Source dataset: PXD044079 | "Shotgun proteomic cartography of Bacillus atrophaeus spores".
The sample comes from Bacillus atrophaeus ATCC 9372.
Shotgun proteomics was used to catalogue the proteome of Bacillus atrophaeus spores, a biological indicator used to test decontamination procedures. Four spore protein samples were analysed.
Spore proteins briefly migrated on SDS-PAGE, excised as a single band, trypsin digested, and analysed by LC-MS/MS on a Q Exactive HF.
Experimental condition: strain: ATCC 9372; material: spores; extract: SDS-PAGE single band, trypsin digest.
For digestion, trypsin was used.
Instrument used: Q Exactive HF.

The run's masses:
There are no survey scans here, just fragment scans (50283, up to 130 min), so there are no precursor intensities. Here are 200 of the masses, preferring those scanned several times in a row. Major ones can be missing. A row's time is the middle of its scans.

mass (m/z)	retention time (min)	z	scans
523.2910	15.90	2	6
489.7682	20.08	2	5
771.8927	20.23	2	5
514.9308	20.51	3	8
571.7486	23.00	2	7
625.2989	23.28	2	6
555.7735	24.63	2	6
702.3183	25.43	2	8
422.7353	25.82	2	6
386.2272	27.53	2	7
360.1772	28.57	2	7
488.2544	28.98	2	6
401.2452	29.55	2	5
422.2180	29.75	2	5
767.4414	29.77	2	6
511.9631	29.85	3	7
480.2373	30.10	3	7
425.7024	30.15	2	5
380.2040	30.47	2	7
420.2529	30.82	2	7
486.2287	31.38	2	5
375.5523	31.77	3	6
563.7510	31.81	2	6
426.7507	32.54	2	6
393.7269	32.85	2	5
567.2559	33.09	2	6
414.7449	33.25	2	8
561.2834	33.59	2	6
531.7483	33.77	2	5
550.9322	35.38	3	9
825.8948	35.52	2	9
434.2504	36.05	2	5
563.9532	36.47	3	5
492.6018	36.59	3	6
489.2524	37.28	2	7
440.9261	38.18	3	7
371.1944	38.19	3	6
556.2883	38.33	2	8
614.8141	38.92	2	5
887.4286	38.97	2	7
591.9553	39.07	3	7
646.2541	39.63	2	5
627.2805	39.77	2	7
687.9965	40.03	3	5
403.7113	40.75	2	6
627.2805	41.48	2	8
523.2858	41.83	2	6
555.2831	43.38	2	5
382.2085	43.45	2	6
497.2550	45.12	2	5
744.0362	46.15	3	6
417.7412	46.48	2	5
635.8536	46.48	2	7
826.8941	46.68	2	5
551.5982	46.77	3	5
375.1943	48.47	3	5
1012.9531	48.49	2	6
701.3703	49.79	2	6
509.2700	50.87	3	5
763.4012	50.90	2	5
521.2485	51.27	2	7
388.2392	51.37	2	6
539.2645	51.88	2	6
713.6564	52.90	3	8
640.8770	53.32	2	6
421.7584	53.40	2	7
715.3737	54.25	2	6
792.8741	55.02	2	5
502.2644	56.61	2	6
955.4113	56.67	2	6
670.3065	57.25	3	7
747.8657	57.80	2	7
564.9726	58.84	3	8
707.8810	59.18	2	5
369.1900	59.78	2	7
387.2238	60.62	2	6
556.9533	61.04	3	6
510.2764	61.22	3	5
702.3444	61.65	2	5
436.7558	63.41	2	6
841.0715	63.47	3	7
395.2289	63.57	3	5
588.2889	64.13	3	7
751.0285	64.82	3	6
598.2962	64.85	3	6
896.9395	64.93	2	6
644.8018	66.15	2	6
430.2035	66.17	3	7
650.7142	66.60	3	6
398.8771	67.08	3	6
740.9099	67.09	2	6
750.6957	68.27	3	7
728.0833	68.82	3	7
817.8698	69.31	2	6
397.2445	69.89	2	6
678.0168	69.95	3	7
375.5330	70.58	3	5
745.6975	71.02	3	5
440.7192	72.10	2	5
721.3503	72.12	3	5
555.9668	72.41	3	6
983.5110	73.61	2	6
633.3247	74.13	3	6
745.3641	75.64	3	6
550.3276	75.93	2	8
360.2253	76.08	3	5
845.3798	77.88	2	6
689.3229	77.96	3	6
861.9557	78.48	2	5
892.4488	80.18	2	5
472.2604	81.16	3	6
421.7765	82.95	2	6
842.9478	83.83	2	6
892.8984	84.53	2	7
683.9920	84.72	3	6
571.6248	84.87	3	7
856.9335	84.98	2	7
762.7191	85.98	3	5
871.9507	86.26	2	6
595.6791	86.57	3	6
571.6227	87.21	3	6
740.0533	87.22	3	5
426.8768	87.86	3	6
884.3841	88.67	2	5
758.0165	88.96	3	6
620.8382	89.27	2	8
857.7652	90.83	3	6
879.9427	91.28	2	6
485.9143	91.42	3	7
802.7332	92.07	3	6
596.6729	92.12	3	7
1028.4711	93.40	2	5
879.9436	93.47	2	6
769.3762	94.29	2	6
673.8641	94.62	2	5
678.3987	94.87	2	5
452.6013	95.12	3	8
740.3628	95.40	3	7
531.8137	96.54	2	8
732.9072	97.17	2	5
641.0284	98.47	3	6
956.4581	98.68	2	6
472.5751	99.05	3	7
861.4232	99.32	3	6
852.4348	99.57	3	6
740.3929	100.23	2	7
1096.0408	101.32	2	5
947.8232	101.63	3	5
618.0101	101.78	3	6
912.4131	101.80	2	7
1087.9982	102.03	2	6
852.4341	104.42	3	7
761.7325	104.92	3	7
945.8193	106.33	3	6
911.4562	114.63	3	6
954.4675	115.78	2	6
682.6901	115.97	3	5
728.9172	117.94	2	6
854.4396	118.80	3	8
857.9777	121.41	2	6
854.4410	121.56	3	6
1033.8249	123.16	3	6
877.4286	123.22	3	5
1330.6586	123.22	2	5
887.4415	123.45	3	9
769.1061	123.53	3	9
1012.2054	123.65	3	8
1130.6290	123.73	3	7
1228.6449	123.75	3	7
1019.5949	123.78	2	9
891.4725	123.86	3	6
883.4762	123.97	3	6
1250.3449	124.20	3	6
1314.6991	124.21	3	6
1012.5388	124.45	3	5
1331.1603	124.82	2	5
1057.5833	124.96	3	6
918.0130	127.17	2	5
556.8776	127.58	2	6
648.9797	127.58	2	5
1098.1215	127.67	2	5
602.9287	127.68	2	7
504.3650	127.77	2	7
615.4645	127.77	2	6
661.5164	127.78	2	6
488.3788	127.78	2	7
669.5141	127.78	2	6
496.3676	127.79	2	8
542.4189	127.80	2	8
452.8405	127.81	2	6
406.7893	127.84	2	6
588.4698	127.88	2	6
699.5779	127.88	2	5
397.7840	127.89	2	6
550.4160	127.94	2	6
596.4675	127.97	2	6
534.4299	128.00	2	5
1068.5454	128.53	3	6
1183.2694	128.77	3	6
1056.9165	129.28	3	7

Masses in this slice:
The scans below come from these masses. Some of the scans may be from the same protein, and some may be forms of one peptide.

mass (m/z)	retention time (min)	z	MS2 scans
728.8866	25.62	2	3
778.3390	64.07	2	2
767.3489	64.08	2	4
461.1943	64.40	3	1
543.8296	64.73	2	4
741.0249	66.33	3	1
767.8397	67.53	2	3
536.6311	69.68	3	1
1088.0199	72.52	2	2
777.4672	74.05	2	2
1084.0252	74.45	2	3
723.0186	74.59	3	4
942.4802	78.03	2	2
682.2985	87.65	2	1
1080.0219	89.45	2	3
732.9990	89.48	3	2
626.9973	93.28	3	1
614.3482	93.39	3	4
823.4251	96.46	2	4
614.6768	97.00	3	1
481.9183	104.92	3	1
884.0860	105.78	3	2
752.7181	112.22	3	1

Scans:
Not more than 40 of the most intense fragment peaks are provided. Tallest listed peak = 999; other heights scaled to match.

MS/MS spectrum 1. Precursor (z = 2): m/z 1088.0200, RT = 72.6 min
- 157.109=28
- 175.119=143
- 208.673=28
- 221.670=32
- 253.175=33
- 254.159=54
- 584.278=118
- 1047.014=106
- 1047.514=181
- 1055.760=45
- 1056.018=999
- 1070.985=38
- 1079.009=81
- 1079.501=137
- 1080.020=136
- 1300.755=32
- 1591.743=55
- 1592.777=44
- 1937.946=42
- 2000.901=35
Putative peptide: RPNTDELGLEQVGVEM[Oxidation]TDR [low, 60%]
Annotation: 157.109 is y1-H2O, 175.119 is y1, 254.159 is b2, 584.278 is b5, 1056.018 is prec-CH4SO++, 1079.009 is prec-H2O++, 1079.501 is prec-NH3++, 1591.743 is y14, 2000.901 is b18

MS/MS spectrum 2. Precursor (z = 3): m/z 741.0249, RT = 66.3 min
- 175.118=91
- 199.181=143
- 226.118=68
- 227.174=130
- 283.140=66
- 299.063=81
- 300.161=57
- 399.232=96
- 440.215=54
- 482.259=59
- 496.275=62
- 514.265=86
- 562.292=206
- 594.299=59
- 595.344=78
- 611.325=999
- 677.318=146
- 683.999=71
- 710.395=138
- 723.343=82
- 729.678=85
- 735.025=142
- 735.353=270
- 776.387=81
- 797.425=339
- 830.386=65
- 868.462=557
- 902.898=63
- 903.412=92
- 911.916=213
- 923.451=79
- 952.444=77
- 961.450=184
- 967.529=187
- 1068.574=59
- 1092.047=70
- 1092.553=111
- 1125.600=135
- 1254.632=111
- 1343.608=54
Putative peptide: GNKVDVVKGEAYFVDSNSVR plus a calcium ion in place of two protons (+37.947 Da), site not determined [low, 40%]
Annotation: 175.118 is y1, 283.140 is b3-NH3, 300.161 is b3, 399.232 is b4, 514.265 is b5, 562.292 is y5, 677.318 is y6, 683.999 is y18+++, 723.343 is b13++, 735.025 is prec-H2O+++, 735.353 is prec-NH3+++, 776.387 is y7, 830.386 is b15++, 902.898 is y16-H2O++, 903.412 is y16-NH3++, 911.916 is y16++, 923.451 is y8, 952.444 is y17-H2O++, 961.450 is y17++

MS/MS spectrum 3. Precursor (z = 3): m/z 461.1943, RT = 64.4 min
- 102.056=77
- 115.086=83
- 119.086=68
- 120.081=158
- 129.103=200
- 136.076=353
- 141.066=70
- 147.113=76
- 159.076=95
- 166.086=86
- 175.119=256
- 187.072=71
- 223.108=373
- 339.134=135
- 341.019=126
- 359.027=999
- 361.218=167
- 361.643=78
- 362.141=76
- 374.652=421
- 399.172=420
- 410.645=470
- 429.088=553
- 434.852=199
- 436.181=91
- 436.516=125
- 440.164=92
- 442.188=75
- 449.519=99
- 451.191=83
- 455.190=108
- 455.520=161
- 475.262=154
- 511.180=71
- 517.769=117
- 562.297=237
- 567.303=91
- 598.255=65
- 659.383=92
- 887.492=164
Putative peptide: GEAYFVDSNSVR plus a calcium ion in place of two protons (+37.947 Da), site not determined [low, 40%]
Annotation: 102.056 is immonium E, 120.081 is immonium F, 136.076 is immonium Y, 159.076 is a2, 175.119 is y1, 187.072 is b2, 361.218 is y3, 399.172 is y10+++, 442.188 is y11+++, 455.190 is prec-H2O+++, 455.520 is prec-NH3+++, 475.262 is y4, 562.297 is y5, 598.255 is y10++

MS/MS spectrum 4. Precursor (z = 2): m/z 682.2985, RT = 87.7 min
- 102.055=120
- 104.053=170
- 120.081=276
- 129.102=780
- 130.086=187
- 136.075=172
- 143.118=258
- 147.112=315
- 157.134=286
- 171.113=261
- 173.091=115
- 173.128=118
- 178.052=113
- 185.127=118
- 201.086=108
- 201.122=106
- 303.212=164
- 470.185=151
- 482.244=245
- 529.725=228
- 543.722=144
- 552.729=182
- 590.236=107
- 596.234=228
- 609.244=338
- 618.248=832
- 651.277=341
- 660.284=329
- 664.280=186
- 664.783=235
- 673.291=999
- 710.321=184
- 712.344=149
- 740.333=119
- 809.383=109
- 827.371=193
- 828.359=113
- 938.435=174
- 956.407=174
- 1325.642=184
Putative peptide: ALSLNETDGFMK, carrying a calcium ion in place of two protons (+37.947 Da) at an undetermined site [low, 40%]
Annotation: 104.053 is immonium M, 120.081 is immonium F, 129.102 is y1-H2O, 130.086 is y1-NH3, 147.112 is y1, 157.134 is a2, 185.127 is b2, 482.244 is y4, 590.236 is y10++, 673.291 is prec-H2O++

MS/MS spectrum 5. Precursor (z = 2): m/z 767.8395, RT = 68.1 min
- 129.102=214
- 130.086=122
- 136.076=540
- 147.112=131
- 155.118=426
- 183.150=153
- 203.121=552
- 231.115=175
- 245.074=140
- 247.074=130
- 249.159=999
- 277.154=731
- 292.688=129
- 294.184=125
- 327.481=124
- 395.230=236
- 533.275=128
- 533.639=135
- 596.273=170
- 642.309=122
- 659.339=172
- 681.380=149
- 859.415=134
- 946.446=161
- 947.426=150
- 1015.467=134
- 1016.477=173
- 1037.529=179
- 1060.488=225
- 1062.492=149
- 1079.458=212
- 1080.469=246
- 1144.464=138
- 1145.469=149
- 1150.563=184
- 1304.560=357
Putative peptide: VMDENSAQ[Deamidated]TYTFK [high, 95%]
Annotation: 129.102 is y1-H2O, 130.086 is y1-NH3, 136.076 is immonium Y, 147.112 is y1, 203.121 is a2, 231.115 is b2, 245.074 is internal DE, 247.074 is internal MD, 277.154 is y2-NH3, 294.184 is y2, 395.230 is y3, 642.309 is y5-NH3, 659.339 is y5, 859.415 is y7, 946.446 is y8, 1060.488 is y9, 1304.560 is y11

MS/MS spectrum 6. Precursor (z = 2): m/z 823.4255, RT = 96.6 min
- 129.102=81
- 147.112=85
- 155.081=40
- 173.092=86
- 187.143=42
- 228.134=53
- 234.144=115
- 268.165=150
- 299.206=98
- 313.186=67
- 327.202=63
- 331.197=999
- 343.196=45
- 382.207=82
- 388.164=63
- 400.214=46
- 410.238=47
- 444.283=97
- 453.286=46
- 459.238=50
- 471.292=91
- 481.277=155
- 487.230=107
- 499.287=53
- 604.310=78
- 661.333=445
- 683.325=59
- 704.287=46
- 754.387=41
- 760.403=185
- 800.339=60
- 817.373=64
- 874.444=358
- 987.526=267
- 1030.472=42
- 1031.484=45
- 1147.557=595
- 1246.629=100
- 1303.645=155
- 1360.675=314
Putative peptide: ATLGGVC[Carbamidomethyl]LNVGC[Carbamidomethyl]IPSK [very high, 99%]
Annotation: 129.102 is y1-H2O, 147.112 is y1, 155.081 is b2-H2O, 173.092 is b2, 228.134 is internal LN, 234.144 is y2, 268.165 is b3-H2O, 313.186 is y3-H2O, 327.202 is internal LNV, 331.197 is y3, 343.196 is b4, 382.207 is b5-H2O, 388.164 is internal C[Carbamidomethyl]LN, 400.214 is b5, 444.283 is y4, 471.292 is a6, 481.277 is b6-H2O, 487.230 is internal VC[Carbamidomethyl]LN, 499.287 is b6, 604.310 is y5, 661.333 is y6, 754.387 is b8-H2O, 760.403 is y7, 874.444 is y8, 987.526 is y9, 1147.557 is y10, 1246.629 is y11, 1303.645 is y12, 1360.675 is y13

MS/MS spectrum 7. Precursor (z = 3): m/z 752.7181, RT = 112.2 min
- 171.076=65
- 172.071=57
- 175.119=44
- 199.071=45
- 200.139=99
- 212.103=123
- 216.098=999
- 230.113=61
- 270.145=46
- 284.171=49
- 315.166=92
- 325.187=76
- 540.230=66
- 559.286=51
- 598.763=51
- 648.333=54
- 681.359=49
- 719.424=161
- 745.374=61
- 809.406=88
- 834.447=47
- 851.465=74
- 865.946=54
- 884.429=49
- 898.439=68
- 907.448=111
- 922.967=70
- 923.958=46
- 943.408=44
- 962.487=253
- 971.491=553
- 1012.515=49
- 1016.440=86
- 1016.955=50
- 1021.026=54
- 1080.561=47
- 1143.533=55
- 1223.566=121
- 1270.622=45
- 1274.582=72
Putative peptide: TNVPNIYAIGDIIDGPPLAHK + a potassium ion in place of a proton (+37.956 Da) (site open) [low, 40%]
Annotation: 199.071 is b2-NH3, 212.103 is internal PN, 216.098 is b2, 284.171 is y2, 315.166 is b3, 325.187 is internal PNI, 559.286 is internal PNIYA, 719.424 is y7, 809.406 is y15++, 834.447 is y8, 865.946 is y16++, 922.967 is y17++, 962.487 is y18-H2O++, 971.491 is y18++, 1012.515 is y19-NH3++, 1021.026 is y19++, 1270.622 is y12

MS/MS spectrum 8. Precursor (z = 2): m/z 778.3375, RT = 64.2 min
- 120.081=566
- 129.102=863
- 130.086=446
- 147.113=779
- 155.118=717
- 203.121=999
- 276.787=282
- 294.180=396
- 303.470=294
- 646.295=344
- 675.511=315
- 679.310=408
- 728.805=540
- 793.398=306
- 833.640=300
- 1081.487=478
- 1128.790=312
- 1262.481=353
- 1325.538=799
Putative peptide: VMDENSAQTYTFK with a sodium ion in place of a proton (+21.982 Da); the site is not settled [low, 40%]
Annotation: 120.081 is immonium F, 129.102 is y1-H2O, 130.086 is y1-NH3, 147.113 is y1, 203.121 is a2, 294.180 is y2, 728.805 is y12++, 1262.481 is b11, 1325.538 is y11

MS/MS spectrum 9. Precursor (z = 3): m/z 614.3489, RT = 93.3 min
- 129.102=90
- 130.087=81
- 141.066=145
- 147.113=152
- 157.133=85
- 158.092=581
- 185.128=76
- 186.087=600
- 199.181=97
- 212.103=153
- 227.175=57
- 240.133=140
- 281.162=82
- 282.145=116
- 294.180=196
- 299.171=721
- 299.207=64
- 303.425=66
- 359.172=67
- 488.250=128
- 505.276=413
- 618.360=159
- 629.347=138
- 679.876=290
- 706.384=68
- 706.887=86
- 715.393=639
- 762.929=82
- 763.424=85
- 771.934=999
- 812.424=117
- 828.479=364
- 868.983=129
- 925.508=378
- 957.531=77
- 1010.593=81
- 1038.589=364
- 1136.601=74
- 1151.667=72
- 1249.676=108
Putative peptide: NAILATGSRPIELPNFK [very high, 99%]
Annotation: 129.102 is y1-H2O, 130.087 is y1-NH3, 147.113 is y1, 157.133 is internal AI-CO, 158.092 is a2, 185.128 is internal AI, 186.087 is b2, 199.181 is internal IL-CO, 212.103 is internal PN, 227.175 is internal IL, 281.162 is b3-H2O, 282.145 is b3-NH3, 294.180 is y2, 299.171 is b3, 359.172 is internal PNF, 488.250 is y4-NH3, 505.276 is y4, 618.360 is y5, 629.347 is y11++, 679.876 is y12++, 706.384 is y13-H2O++, 706.887 is y13-H2O++ isotope, 715.393 is y13++, 762.929 is y14-H2O++, 763.424 is y14-NH3++, 771.934 is y14++, 828.479 is y15++, 957.531 is y8

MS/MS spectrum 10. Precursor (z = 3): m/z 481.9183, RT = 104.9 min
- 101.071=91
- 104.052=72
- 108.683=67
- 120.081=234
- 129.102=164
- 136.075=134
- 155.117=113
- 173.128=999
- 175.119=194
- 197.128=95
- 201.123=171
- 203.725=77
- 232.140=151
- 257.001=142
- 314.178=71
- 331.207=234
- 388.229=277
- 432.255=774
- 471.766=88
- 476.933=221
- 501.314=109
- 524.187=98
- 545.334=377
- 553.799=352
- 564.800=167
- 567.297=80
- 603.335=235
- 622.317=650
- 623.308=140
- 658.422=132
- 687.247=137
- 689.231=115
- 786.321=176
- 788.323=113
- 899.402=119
Putative peptide: TVDADYVLITVGR plus a sodium ion in place of a proton (+21.982 Da), site not determined [high, 90%]
Annotation: 136.075 is immonium Y, 173.128 is a2, 175.119 is y1, 201.123 is b2, 232.140 is y2, 314.178 is y3-NH3, 331.207 is y3, 432.255 is y4, 524.187 is b5, 545.334 is y5, 564.800 is y10++, 622.317 is y11++, 658.422 is y6, 687.247 is b6, 786.321 is b7, 899.402 is b8

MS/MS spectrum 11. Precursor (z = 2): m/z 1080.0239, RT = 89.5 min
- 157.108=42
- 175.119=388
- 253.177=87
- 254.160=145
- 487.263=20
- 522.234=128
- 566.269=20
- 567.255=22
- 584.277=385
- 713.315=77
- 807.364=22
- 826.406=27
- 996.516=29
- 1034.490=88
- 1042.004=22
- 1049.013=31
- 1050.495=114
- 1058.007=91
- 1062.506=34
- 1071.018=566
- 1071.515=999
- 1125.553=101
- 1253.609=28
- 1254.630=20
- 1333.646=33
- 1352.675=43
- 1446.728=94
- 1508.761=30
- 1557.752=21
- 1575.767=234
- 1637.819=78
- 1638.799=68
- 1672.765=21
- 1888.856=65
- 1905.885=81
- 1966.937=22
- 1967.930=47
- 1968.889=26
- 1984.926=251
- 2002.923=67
Putative peptide: RPNTDELGLEQVGVEMTDR [very high, 99%]
Annotation: 157.108 is y1-H2O, 175.119 is y1, 254.160 is b2, 522.234 is y4, 566.269 is b5-H2O, 567.255 is b5-NH3, 584.277 is b5, 713.315 is b6, 807.364 is y7, 826.406 is b7, 996.516 is b9, 1034.490 is y9, 1071.018 is prec-H2O++, 1071.515 is prec-NH3++, 1125.553 is b10, 1253.609 is b11, 1333.646 is y12, 1352.675 is b12, 1446.728 is y13, 1508.761 is b14, 1557.752 is y14-H2O, 1575.767 is y14, 1637.819 is b15, 1672.765 is y15-H2O, 1888.856 is y17-NH3, 1905.885 is y17, 1966.937 is b18-H2O, 1967.930 is b18-H2O isotope, 1984.926 is b18, 2002.923 is y18

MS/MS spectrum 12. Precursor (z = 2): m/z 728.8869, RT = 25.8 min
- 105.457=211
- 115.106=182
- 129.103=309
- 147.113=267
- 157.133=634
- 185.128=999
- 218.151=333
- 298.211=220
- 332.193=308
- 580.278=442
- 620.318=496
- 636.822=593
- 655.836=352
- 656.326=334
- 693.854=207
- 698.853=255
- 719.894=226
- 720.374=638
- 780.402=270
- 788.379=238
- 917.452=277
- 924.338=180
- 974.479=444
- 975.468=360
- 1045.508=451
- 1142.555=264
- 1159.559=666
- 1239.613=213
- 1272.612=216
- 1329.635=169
Putative peptide: ALINAGHRYENAK [very high, 99%]
Annotation: 129.103 is y1-H2O, 147.113 is y1, 157.133 is a2, 185.128 is b2, 218.151 is y2, 298.211 is b3, 332.193 is y3, 580.278 is y10++, 620.318 is b11++, 636.822 is y11++, 655.836 is b12++, 719.894 is prec-H2O++, 720.374 is prec-NH3++, 780.402 is y6, 917.452 is y7, 974.479 is y8, 1045.508 is y9, 1142.555 is y10-NH3, 1159.559 is y10, 1239.613 is b11

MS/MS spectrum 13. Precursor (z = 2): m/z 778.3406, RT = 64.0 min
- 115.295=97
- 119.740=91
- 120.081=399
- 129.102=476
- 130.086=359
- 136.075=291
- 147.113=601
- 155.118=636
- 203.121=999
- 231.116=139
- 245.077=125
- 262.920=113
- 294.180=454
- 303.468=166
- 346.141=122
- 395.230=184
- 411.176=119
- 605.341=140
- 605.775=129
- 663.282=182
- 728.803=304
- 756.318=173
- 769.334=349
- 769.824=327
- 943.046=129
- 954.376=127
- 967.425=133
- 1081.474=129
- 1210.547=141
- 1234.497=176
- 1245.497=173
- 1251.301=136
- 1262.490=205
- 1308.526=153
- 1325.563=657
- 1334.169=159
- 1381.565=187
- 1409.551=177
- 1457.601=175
Relative to scan 5, this peptide measures about 21.00 Da heavier. Shared peaks include that scan's b2, y1, y2 and y3. Moved by the same mass: scan 5's y11 to 1325.563.
Putative peptide: VMDENSAQTYTFK with a sodium ion in place of a proton (+21.982 Da); the site is not settled [high, 90%]
Annotation: 120.081 is immonium F, 129.102 is y1-H2O, 130.086 is y1-NH3, 136.075 is immonium Y, 147.113 is y1, 203.121 is a2, 231.116 is b2, 294.180 is y2, 346.141 is b3, 395.230 is y3, 605.775 is y10++, 663.282 is y11++, 728.803 is y12++, 769.334 is prec-H2O++, 769.824 is prec-NH3++, 1210.547 is y10, 1234.497 is a11, 1262.490 is b11, 1308.526 is y11-NH3, 1325.563 is y11, 1381.565 is a12, 1409.551 is b12

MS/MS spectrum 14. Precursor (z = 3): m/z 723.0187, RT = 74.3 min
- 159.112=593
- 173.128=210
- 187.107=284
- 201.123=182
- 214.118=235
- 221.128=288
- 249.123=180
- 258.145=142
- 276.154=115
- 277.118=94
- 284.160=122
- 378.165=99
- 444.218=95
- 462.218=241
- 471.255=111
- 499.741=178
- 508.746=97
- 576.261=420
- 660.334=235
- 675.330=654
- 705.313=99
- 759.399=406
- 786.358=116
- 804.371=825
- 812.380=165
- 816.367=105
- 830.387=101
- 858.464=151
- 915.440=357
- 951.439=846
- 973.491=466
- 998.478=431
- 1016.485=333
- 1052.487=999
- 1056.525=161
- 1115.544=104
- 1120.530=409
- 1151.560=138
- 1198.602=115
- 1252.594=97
Putative peptide: SVEEKADGVTVTFEVNGEEK [very high, 99%]
Annotation: 159.112 is a2, 173.128 is internal VT-CO, 187.107 is b2, 201.123 is internal VT, 221.128 is internal TF-CO, 249.123 is internal TF, 258.145 is y2-H2O, 276.154 is y2, 277.118 is internal FE, 378.165 is internal TFE, 462.218 is y4, 499.741 is b10-H2O++, 508.746 is b10++, 576.261 is y5, 675.330 is y6, 786.358 is y7-H2O, 804.371 is y7, 816.367 is b8, 915.440 is b9, 951.439 is y8, 998.478 is b10-H2O, 1016.485 is b10, 1052.487 is y9, 1151.560 is y10, 1198.602 is b12-H2O, 1252.594 is y11
Another precursor seems to contribute: GGVIM[Oxidation]DVVNAEQAK [z=2] - 214.118 is b3, 759.399 is y7, 858.464 is y8, 973.491 is y9, 1120.530 is y10

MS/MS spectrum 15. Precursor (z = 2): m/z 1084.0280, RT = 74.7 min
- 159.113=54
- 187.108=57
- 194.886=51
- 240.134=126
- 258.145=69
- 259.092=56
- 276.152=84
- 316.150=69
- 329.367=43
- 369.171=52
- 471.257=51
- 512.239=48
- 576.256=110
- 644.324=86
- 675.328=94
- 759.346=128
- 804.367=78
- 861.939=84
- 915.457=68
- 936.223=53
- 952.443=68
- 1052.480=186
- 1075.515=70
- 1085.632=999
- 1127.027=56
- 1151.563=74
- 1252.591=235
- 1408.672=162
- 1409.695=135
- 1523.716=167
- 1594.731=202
The same neutral mass as scan 14, at another charge and at about the same time. Shared peaks include that scan's b9, y2, y5, y6, y7, y9, y10 and y11.
Putative peptide: SVEEKADGVTVTFEVNGEEK [very high, 99%]
Annotation: 159.113 is a2, 187.108 is b2, 258.145 is y2-H2O, 259.092 is internal EE, 276.152 is y2, 316.150 is b3, 576.256 is y5, 644.324 is b6, 675.328 is y6, 759.346 is b7, 804.367 is y7, 861.939 is y16++, 915.457 is b9, 1052.480 is y9, 1075.515 is prec-NH3++, 1151.563 is y10, 1252.591 is y11, 1408.672 is y13, 1523.716 is y14, 1594.731 is y15

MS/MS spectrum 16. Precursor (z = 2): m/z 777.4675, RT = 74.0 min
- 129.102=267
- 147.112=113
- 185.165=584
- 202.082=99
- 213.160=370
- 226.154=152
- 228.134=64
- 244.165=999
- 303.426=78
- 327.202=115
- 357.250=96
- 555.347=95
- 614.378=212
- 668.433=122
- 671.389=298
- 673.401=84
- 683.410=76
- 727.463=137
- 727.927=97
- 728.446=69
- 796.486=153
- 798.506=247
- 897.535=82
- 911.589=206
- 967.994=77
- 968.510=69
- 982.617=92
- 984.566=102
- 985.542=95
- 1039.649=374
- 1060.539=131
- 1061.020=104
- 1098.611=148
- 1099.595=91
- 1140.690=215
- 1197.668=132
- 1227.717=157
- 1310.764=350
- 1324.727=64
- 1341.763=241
Putative peptide: VLNSTGALALKEIPK [very high, 99%]
Annotation: 129.102 is y1-H2O, 147.112 is y1, 185.165 is a2, 202.082 is internal NS, 213.160 is b2, 226.154 is y2-H2O, 228.134 is internal LN, 244.165 is y2, 327.202 is b3, 357.250 is y3, 614.378 is y5, 671.389 is y13++, 727.463 is y6, 727.927 is y14++, 798.506 is y7, 911.589 is y8, 982.617 is y9, 1039.649 is y10, 1140.690 is y11, 1197.668 is b12, 1227.717 is y12, 1310.764 is b13, 1324.727 is y13-NH3, 1341.763 is y13

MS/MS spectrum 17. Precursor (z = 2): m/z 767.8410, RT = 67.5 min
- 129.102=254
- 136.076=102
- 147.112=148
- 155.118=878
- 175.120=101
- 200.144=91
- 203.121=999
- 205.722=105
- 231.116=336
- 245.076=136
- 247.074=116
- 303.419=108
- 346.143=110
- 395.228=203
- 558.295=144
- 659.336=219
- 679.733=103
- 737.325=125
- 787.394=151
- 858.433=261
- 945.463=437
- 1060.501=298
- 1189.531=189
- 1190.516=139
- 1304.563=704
The same precursor as scan 5. A modification may sit on another residue here, which would move the fragments between the two sites. Recurring here: that scan's b2, y1, y3, y5, y9 and y11.
Putative peptide: VMDEN[Deamidated]SAQTYTFK [very high, 99%]
Annotation: 129.102 is y1-H2O, 136.076 is immonium Y, 147.112 is y1, 203.121 is a2, 231.116 is b2, 245.076 is internal DE, 247.074 is internal MD, 346.143 is b3, 395.228 is y3, 558.295 is y4, 659.336 is y5, 787.394 is y6, 858.433 is y7, 945.463 is y8, 1060.501 is y9, 1189.531 is y10, 1304.563 is y11

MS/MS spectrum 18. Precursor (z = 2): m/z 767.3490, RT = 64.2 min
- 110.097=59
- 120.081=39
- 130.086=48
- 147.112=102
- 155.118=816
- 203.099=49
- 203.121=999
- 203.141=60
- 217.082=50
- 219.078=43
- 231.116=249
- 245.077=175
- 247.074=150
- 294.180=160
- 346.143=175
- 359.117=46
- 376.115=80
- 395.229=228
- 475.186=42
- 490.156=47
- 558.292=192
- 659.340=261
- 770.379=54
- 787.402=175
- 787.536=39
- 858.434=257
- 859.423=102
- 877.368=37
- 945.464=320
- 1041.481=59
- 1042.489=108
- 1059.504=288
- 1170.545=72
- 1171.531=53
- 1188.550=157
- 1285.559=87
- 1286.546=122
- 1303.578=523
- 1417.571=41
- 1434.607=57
Relative to scan 5, the neutral mass is about 0.98 Da lighter. Shared peaks include scan 5's b2, y1, y2, y3 and y5. Shifted by that mass: scan 5's y7 to 858.434, y8 to 945.464, y9 to 1059.504, y11 to 1303.578.
Putative peptide: VMDENSAQTYTFK [very high, 99%]
Annotation: 120.081 is immonium F, 130.086 is y1-NH3, 147.112 is y1, 203.121 is a2, 217.082 is internal DE-CO, 219.078 is internal MD-CO, 231.116 is b2, 245.077 is internal DE, 247.074 is internal MD, 294.180 is y2, 346.143 is b3, 359.117 is internal DEN, 376.115 is internal MDE, 395.229 is y3, 475.186 is b4, 558.292 is y4, 659.340 is y5, 787.402 is y6, 858.434 is y7, 945.464 is y8, 1042.489 is y9-NH3, 1059.504 is y9, 1170.545 is y10-H2O, 1171.531 is y10-NH3, 1188.550 is y10, 1285.559 is y11-H2O, 1286.546 is y11-NH3, 1303.578 is y11, 1434.607 is y12

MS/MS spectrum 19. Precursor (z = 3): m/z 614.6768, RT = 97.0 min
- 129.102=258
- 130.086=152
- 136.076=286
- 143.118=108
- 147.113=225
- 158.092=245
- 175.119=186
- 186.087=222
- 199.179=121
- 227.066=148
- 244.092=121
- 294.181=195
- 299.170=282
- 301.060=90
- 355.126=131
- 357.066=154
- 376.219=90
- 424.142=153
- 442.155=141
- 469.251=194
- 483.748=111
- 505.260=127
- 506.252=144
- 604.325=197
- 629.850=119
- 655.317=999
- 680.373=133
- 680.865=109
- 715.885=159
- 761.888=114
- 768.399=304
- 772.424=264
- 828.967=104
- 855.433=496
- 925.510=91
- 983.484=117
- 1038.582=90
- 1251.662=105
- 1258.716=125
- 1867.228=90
Against scan 9, the neutral mass is about 0.98 Da heavier. The peaks in common include that scan's b2, b3, y1 and y2. Moved by the same mass, divided by the ion's charge: that scan's y13++ to 715.885, y14++ to 772.424, y15++ to 828.967.
Putative peptide: NAILATGSRPIELPN[Deamidated]FK [very high, 98%]
Annotation: 129.102 is y1-H2O, 130.086 is y1-NH3, 147.113 is y1, 158.092 is a2, 186.087 is b2, 294.181 is y2, 299.170 is b3, 715.885 is y13++, 772.424 is y14++, 828.967 is y15++

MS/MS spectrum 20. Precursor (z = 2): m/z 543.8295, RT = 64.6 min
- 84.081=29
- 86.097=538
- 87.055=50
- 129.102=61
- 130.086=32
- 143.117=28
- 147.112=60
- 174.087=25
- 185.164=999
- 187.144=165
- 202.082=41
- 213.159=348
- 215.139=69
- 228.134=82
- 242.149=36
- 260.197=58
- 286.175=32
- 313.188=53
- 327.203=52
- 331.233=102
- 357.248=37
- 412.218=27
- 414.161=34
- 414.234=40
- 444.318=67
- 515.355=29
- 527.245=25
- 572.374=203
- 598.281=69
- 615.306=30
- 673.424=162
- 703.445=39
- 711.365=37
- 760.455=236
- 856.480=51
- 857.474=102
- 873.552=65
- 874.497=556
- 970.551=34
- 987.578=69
Relative to scan 16, the neutral mass is about 467.28 Da lighter. The peaks in common include scan 16's b2, b3 and y1. Moved by the same mass: scan 16's y7 to 331.233 (y3 here), y8 to 444.318 (y4 here), y10 to 572.374 (y6 here), y11 to 673.424 (y7 here), y12 to 760.455 (y8 here).
Putative peptide: VLNSTGALALK [very high, 99%]
Annotation: 84.081 is immonium K-NH3, 86.097 is immonium L/I, 87.055 is immonium N, 129.102 is y1-H2O, 130.086 is y1-NH3, 147.112 is y1, 174.087 is internal NS-CO, 185.164 is a2, 202.082 is internal NS, 213.159 is b2, 228.134 is internal LN, 242.149 is internal GAL, 260.197 is y2, 313.188 is internal GALA, 327.203 is b3, 331.233 is y3, 414.234 is b4, 444.318 is y4, 515.355 is y5, 572.374 is y6, 673.424 is y7, 760.455 is y8, 856.480 is y9-H2O, 857.474 is y9-NH3, 874.497 is y9, 970.551 is y10-NH3, 987.578 is y10

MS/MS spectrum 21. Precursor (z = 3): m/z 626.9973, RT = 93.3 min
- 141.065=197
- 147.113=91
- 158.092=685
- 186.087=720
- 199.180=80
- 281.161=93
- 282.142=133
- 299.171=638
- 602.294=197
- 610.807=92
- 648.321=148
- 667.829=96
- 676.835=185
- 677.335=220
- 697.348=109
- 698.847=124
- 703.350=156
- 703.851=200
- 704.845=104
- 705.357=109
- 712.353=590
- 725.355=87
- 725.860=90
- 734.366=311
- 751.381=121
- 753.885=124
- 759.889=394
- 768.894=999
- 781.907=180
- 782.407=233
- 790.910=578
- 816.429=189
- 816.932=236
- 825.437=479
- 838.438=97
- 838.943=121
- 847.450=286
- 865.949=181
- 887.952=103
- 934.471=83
Putative peptide: NAILATGSRPIELPNFK with a calcium ion in place of two protons (+37.947 Da) (unlocalised) [low, 40%]
Annotation: 147.113 is y1, 158.092 is a2, 186.087 is b2, 281.161 is b3-H2O, 282.142 is b3-NH3, 299.171 is b3, 610.807 is y10-H2O++, 648.321 is y11++, 698.847 is y12++, 725.355 is y13-H2O++, 725.860 is y13-NH3++, 734.366 is y13++, 781.907 is y14-H2O++, 782.407 is y14-H2O++ isotope, 790.910 is y14++, 838.438 is y15-H2O++, 838.943 is y15-NH3++, 847.450 is y15++

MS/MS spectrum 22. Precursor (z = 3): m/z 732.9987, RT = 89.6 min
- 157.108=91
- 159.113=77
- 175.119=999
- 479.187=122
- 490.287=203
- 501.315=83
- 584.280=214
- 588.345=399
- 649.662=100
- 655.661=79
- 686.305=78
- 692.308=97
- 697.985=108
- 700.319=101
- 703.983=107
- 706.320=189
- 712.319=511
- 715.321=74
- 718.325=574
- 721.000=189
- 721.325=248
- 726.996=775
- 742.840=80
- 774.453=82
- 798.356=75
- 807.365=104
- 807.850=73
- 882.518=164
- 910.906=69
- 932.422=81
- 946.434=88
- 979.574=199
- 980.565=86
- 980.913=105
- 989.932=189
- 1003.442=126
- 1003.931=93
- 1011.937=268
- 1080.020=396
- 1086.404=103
Putative peptide: not identified

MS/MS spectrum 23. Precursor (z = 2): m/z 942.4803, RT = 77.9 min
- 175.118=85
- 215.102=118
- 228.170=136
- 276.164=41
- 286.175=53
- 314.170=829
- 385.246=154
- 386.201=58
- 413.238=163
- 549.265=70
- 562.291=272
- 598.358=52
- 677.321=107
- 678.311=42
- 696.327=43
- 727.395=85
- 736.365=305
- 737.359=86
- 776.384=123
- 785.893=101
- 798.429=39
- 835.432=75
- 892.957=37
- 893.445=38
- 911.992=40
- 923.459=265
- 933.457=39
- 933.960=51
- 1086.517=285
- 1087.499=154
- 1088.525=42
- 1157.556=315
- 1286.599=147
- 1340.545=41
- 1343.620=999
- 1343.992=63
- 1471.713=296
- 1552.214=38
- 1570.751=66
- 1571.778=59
Putative peptide: VDVVKGEAYFVDSNSVR [very high, 99%]
Annotation: 175.118 is y1, 215.102 is b2, 228.170 is internal VK, 286.175 is a3, 314.170 is b3, 385.246 is a4, 386.201 is internal KGEA, 413.238 is b4, 562.291 is y5, 598.358 is b6, 677.321 is y6, 727.395 is b7, 736.365 is y13++, 776.384 is y7, 785.893 is y14++, 798.429 is b8, 835.432 is y15++, 923.459 is y8, 933.960 is prec-NH3++, 1086.517 is y9, 1157.556 is y10, 1286.599 is y11, 1343.620 is y12, 1471.713 is y13

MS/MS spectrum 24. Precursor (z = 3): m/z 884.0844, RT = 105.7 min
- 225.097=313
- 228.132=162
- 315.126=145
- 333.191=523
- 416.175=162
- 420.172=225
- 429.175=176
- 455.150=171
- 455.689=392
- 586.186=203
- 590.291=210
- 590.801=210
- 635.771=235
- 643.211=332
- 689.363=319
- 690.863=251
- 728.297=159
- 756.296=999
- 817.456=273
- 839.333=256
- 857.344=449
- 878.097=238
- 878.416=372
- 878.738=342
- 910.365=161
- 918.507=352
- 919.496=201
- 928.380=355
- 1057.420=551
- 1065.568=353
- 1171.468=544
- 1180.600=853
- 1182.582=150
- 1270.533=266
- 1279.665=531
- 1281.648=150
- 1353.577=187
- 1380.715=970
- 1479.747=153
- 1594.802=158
Putative peptide: HSDDMGITAENVTVDFTKVQEWK [very high, 99%]
Annotation: 225.097 is b2, 228.132 is internal VQ, 315.126 is internal AEN, 333.191 is y2, 416.175 is internal TAEN, 420.172 is b8-H2O++, 429.175 is b8++, 455.150 is b4, 455.689 is b9-H2O++, 586.186 is b5, 590.291 is y4, 590.801 is y9++, 635.771 is b12++, 643.211 is b6, 689.363 is y5, 690.863 is y11++, 728.297 is a7, 756.296 is b7, 817.456 is y6, 839.333 is b8-H2O, 857.344 is b8, 878.416 is prec-NH3+++, 910.365 is b9-H2O, 918.507 is y7, 928.380 is b9, 1057.420 is b10, 1065.568 is y8, 1171.468 is b11, 1180.600 is y9, 1270.533 is b12, 1279.665 is y10, 1353.577 is b13-H2O, 1380.715 is y11

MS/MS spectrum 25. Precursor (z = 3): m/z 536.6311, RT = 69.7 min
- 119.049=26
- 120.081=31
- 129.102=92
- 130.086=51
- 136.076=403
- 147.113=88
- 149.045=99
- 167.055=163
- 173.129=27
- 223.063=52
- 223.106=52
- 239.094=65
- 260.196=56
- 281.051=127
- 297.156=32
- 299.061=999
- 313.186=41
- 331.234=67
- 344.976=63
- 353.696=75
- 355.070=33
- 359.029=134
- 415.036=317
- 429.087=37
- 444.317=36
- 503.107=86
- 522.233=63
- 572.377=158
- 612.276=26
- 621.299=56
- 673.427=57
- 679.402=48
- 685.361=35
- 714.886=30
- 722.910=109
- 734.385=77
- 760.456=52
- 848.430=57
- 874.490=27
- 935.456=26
Compared with scan 20, the neutral mass is about 521.23 Da heavier. Shared peaks include that scan's y1, y2, y3, y4, y6, y7, y8 and y9. Moved by the same mass: that scan's b2 to 734.385 (b6 here), b3 to 848.430 (b7 here), b4 to 935.456 (b8 here).
Putative peptide: YSDRVLNSTGALALK [very high, 99%]
Annotation: 129.102 is y1-H2O, 130.086 is y1-NH3, 136.076 is immonium Y, 147.113 is y1, 223.106 is a2, 260.196 is y2, 313.186 is internal GALA, 331.234 is y3, 444.317 is y4, 522.233 is b4, 572.377 is y6, 621.299 is b5, 673.427 is y7, 679.402 is y13++, 722.910 is y14++, 734.385 is b6, 760.456 is y8, 848.430 is b7, 874.490 is y9, 935.456 is b8

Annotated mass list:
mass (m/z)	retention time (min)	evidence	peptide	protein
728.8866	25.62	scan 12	ALINAGHRYENAK	Dihydrolipoyl dehydrogenase (A0ABM5LVS4)
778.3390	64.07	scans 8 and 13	VMDENSAQTYTFK, carrying a sodium ion in place of a proton (+21.982 Da) at an undetermined site	Dihydrolipoyl dehydrogenase (A0ABM5LVS4)
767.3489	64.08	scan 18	VMDENSAQTYTFK	Dihydrolipoyl dehydrogenase (A0ABM5LVS4)
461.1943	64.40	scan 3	GEAYFVDSNSVR + a calcium ion in place of two protons (+37.947 Da) (site open) (only a guess)	Dihydrolipoyl dehydrogenase (A0ABM5LVS4), if the peptide is right
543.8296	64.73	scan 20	VLNSTGALALK	Dihydrolipoyl dehydrogenase (A0ABM5LVS4)
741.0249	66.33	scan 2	GNKVDVVKGEAYFVDSNSVR with a calcium ion in place of two protons (+37.947 Da) (unlocalised) (only a guess)	Dihydrolipoyl dehydrogenase (A0ABM5LVS4), if the peptide is right
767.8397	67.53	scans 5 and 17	VMDEN[Deamidated]SAQTYTFK	Dihydrolipoyl dehydrogenase (A0ABM5LVS4)
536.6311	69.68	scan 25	YSDRVLNSTGALALK	Dihydrolipoyl dehydrogenase (A0ABM5LVS4)
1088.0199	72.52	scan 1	RPNTDELGLEQVGVEM[Oxidation]TDR (uncertain)	Dihydrolipoyl dehydrogenase (A0ABM5LVS4), if the peptide is right
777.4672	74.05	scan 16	VLNSTGALALKEIPK	Dihydrolipoyl dehydrogenase (A0ABM5LVS4)
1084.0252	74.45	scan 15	SVEEKADGVTVTFEVNGEEK	Dihydrolipoyl dehydrogenase (A0ABM5LVS4)
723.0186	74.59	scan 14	SVEEKADGVTVTFEVNGEEK	Dihydrolipoyl dehydrogenase (A0ABM5LVS4)
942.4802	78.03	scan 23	VDVVKGEAYFVDSNSVR	Dihydrolipoyl dehydrogenase (A0ABM5LVS4)
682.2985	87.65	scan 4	ALSLNETDGFMK plus a calcium ion in place of two protons (+37.947 Da), site not determined (only a guess)	Dihydrolipoyl dehydrogenase (A0ABM5LVS4), if the peptide is right
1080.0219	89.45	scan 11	RPNTDELGLEQVGVEMTDR	Dihydrolipoyl dehydrogenase (A0ABM5LVS4)
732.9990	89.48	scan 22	no label	-
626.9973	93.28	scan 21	NAILATGSRPIELPNFK plus a calcium ion in place of two protons (+37.947 Da), site not determined (only a guess)	Dihydrolipoyl dehydrogenase (A0ABM5LVS4), if the peptide is right
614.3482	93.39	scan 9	NAILATGSRPIELPNFK	Dihydrolipoyl dehydrogenase (A0ABM5LVS4)
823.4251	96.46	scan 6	ATLGGVC[Carbamidomethyl]LNVGC[Carbamidomethyl]IPSK	Dihydrolipoyl dehydrogenase (A0ABM5LVS4)
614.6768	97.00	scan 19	NAILATGSRPIELPN[Deamidated]FK	Dihydrolipoyl dehydrogenase (A0ABM5LVS4)
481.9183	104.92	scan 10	TVDADYVLITVGR plus a sodium ion in place of a proton (+21.982 Da), site not determined	Dihydrolipoyl dehydrogenase (A0ABM5LVS4)
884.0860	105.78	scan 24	HSDDMGITAENVTVDFTKVQEWK	Dihydrolipoyl dehydrogenase (A0ABM5LVS4)
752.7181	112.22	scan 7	TNVPNIYAIGDIIDGPPLAHK, carrying a potassium ion in place of a proton (+37.956 Da) at an undetermined site (only a guess)	Dihydrolipoyl dehydrogenase (A0ABM5LVS4), if the peptide is right

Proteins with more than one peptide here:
- Scans 5, 6, 9, 10, 11, 12, 13, 14, 15, 16, 17, 18, 19, 20, 23, 24 and 25: 12 peptides of Dihydrolipoyl dehydrogenase (BATR1942_05075, A0ABM5LVS4). These scans cover residues 41-92, 112-177 and 243-294 of its 470 residues. Scans 1, 2, 3, 4, 7, 8 and 21 may belong here too.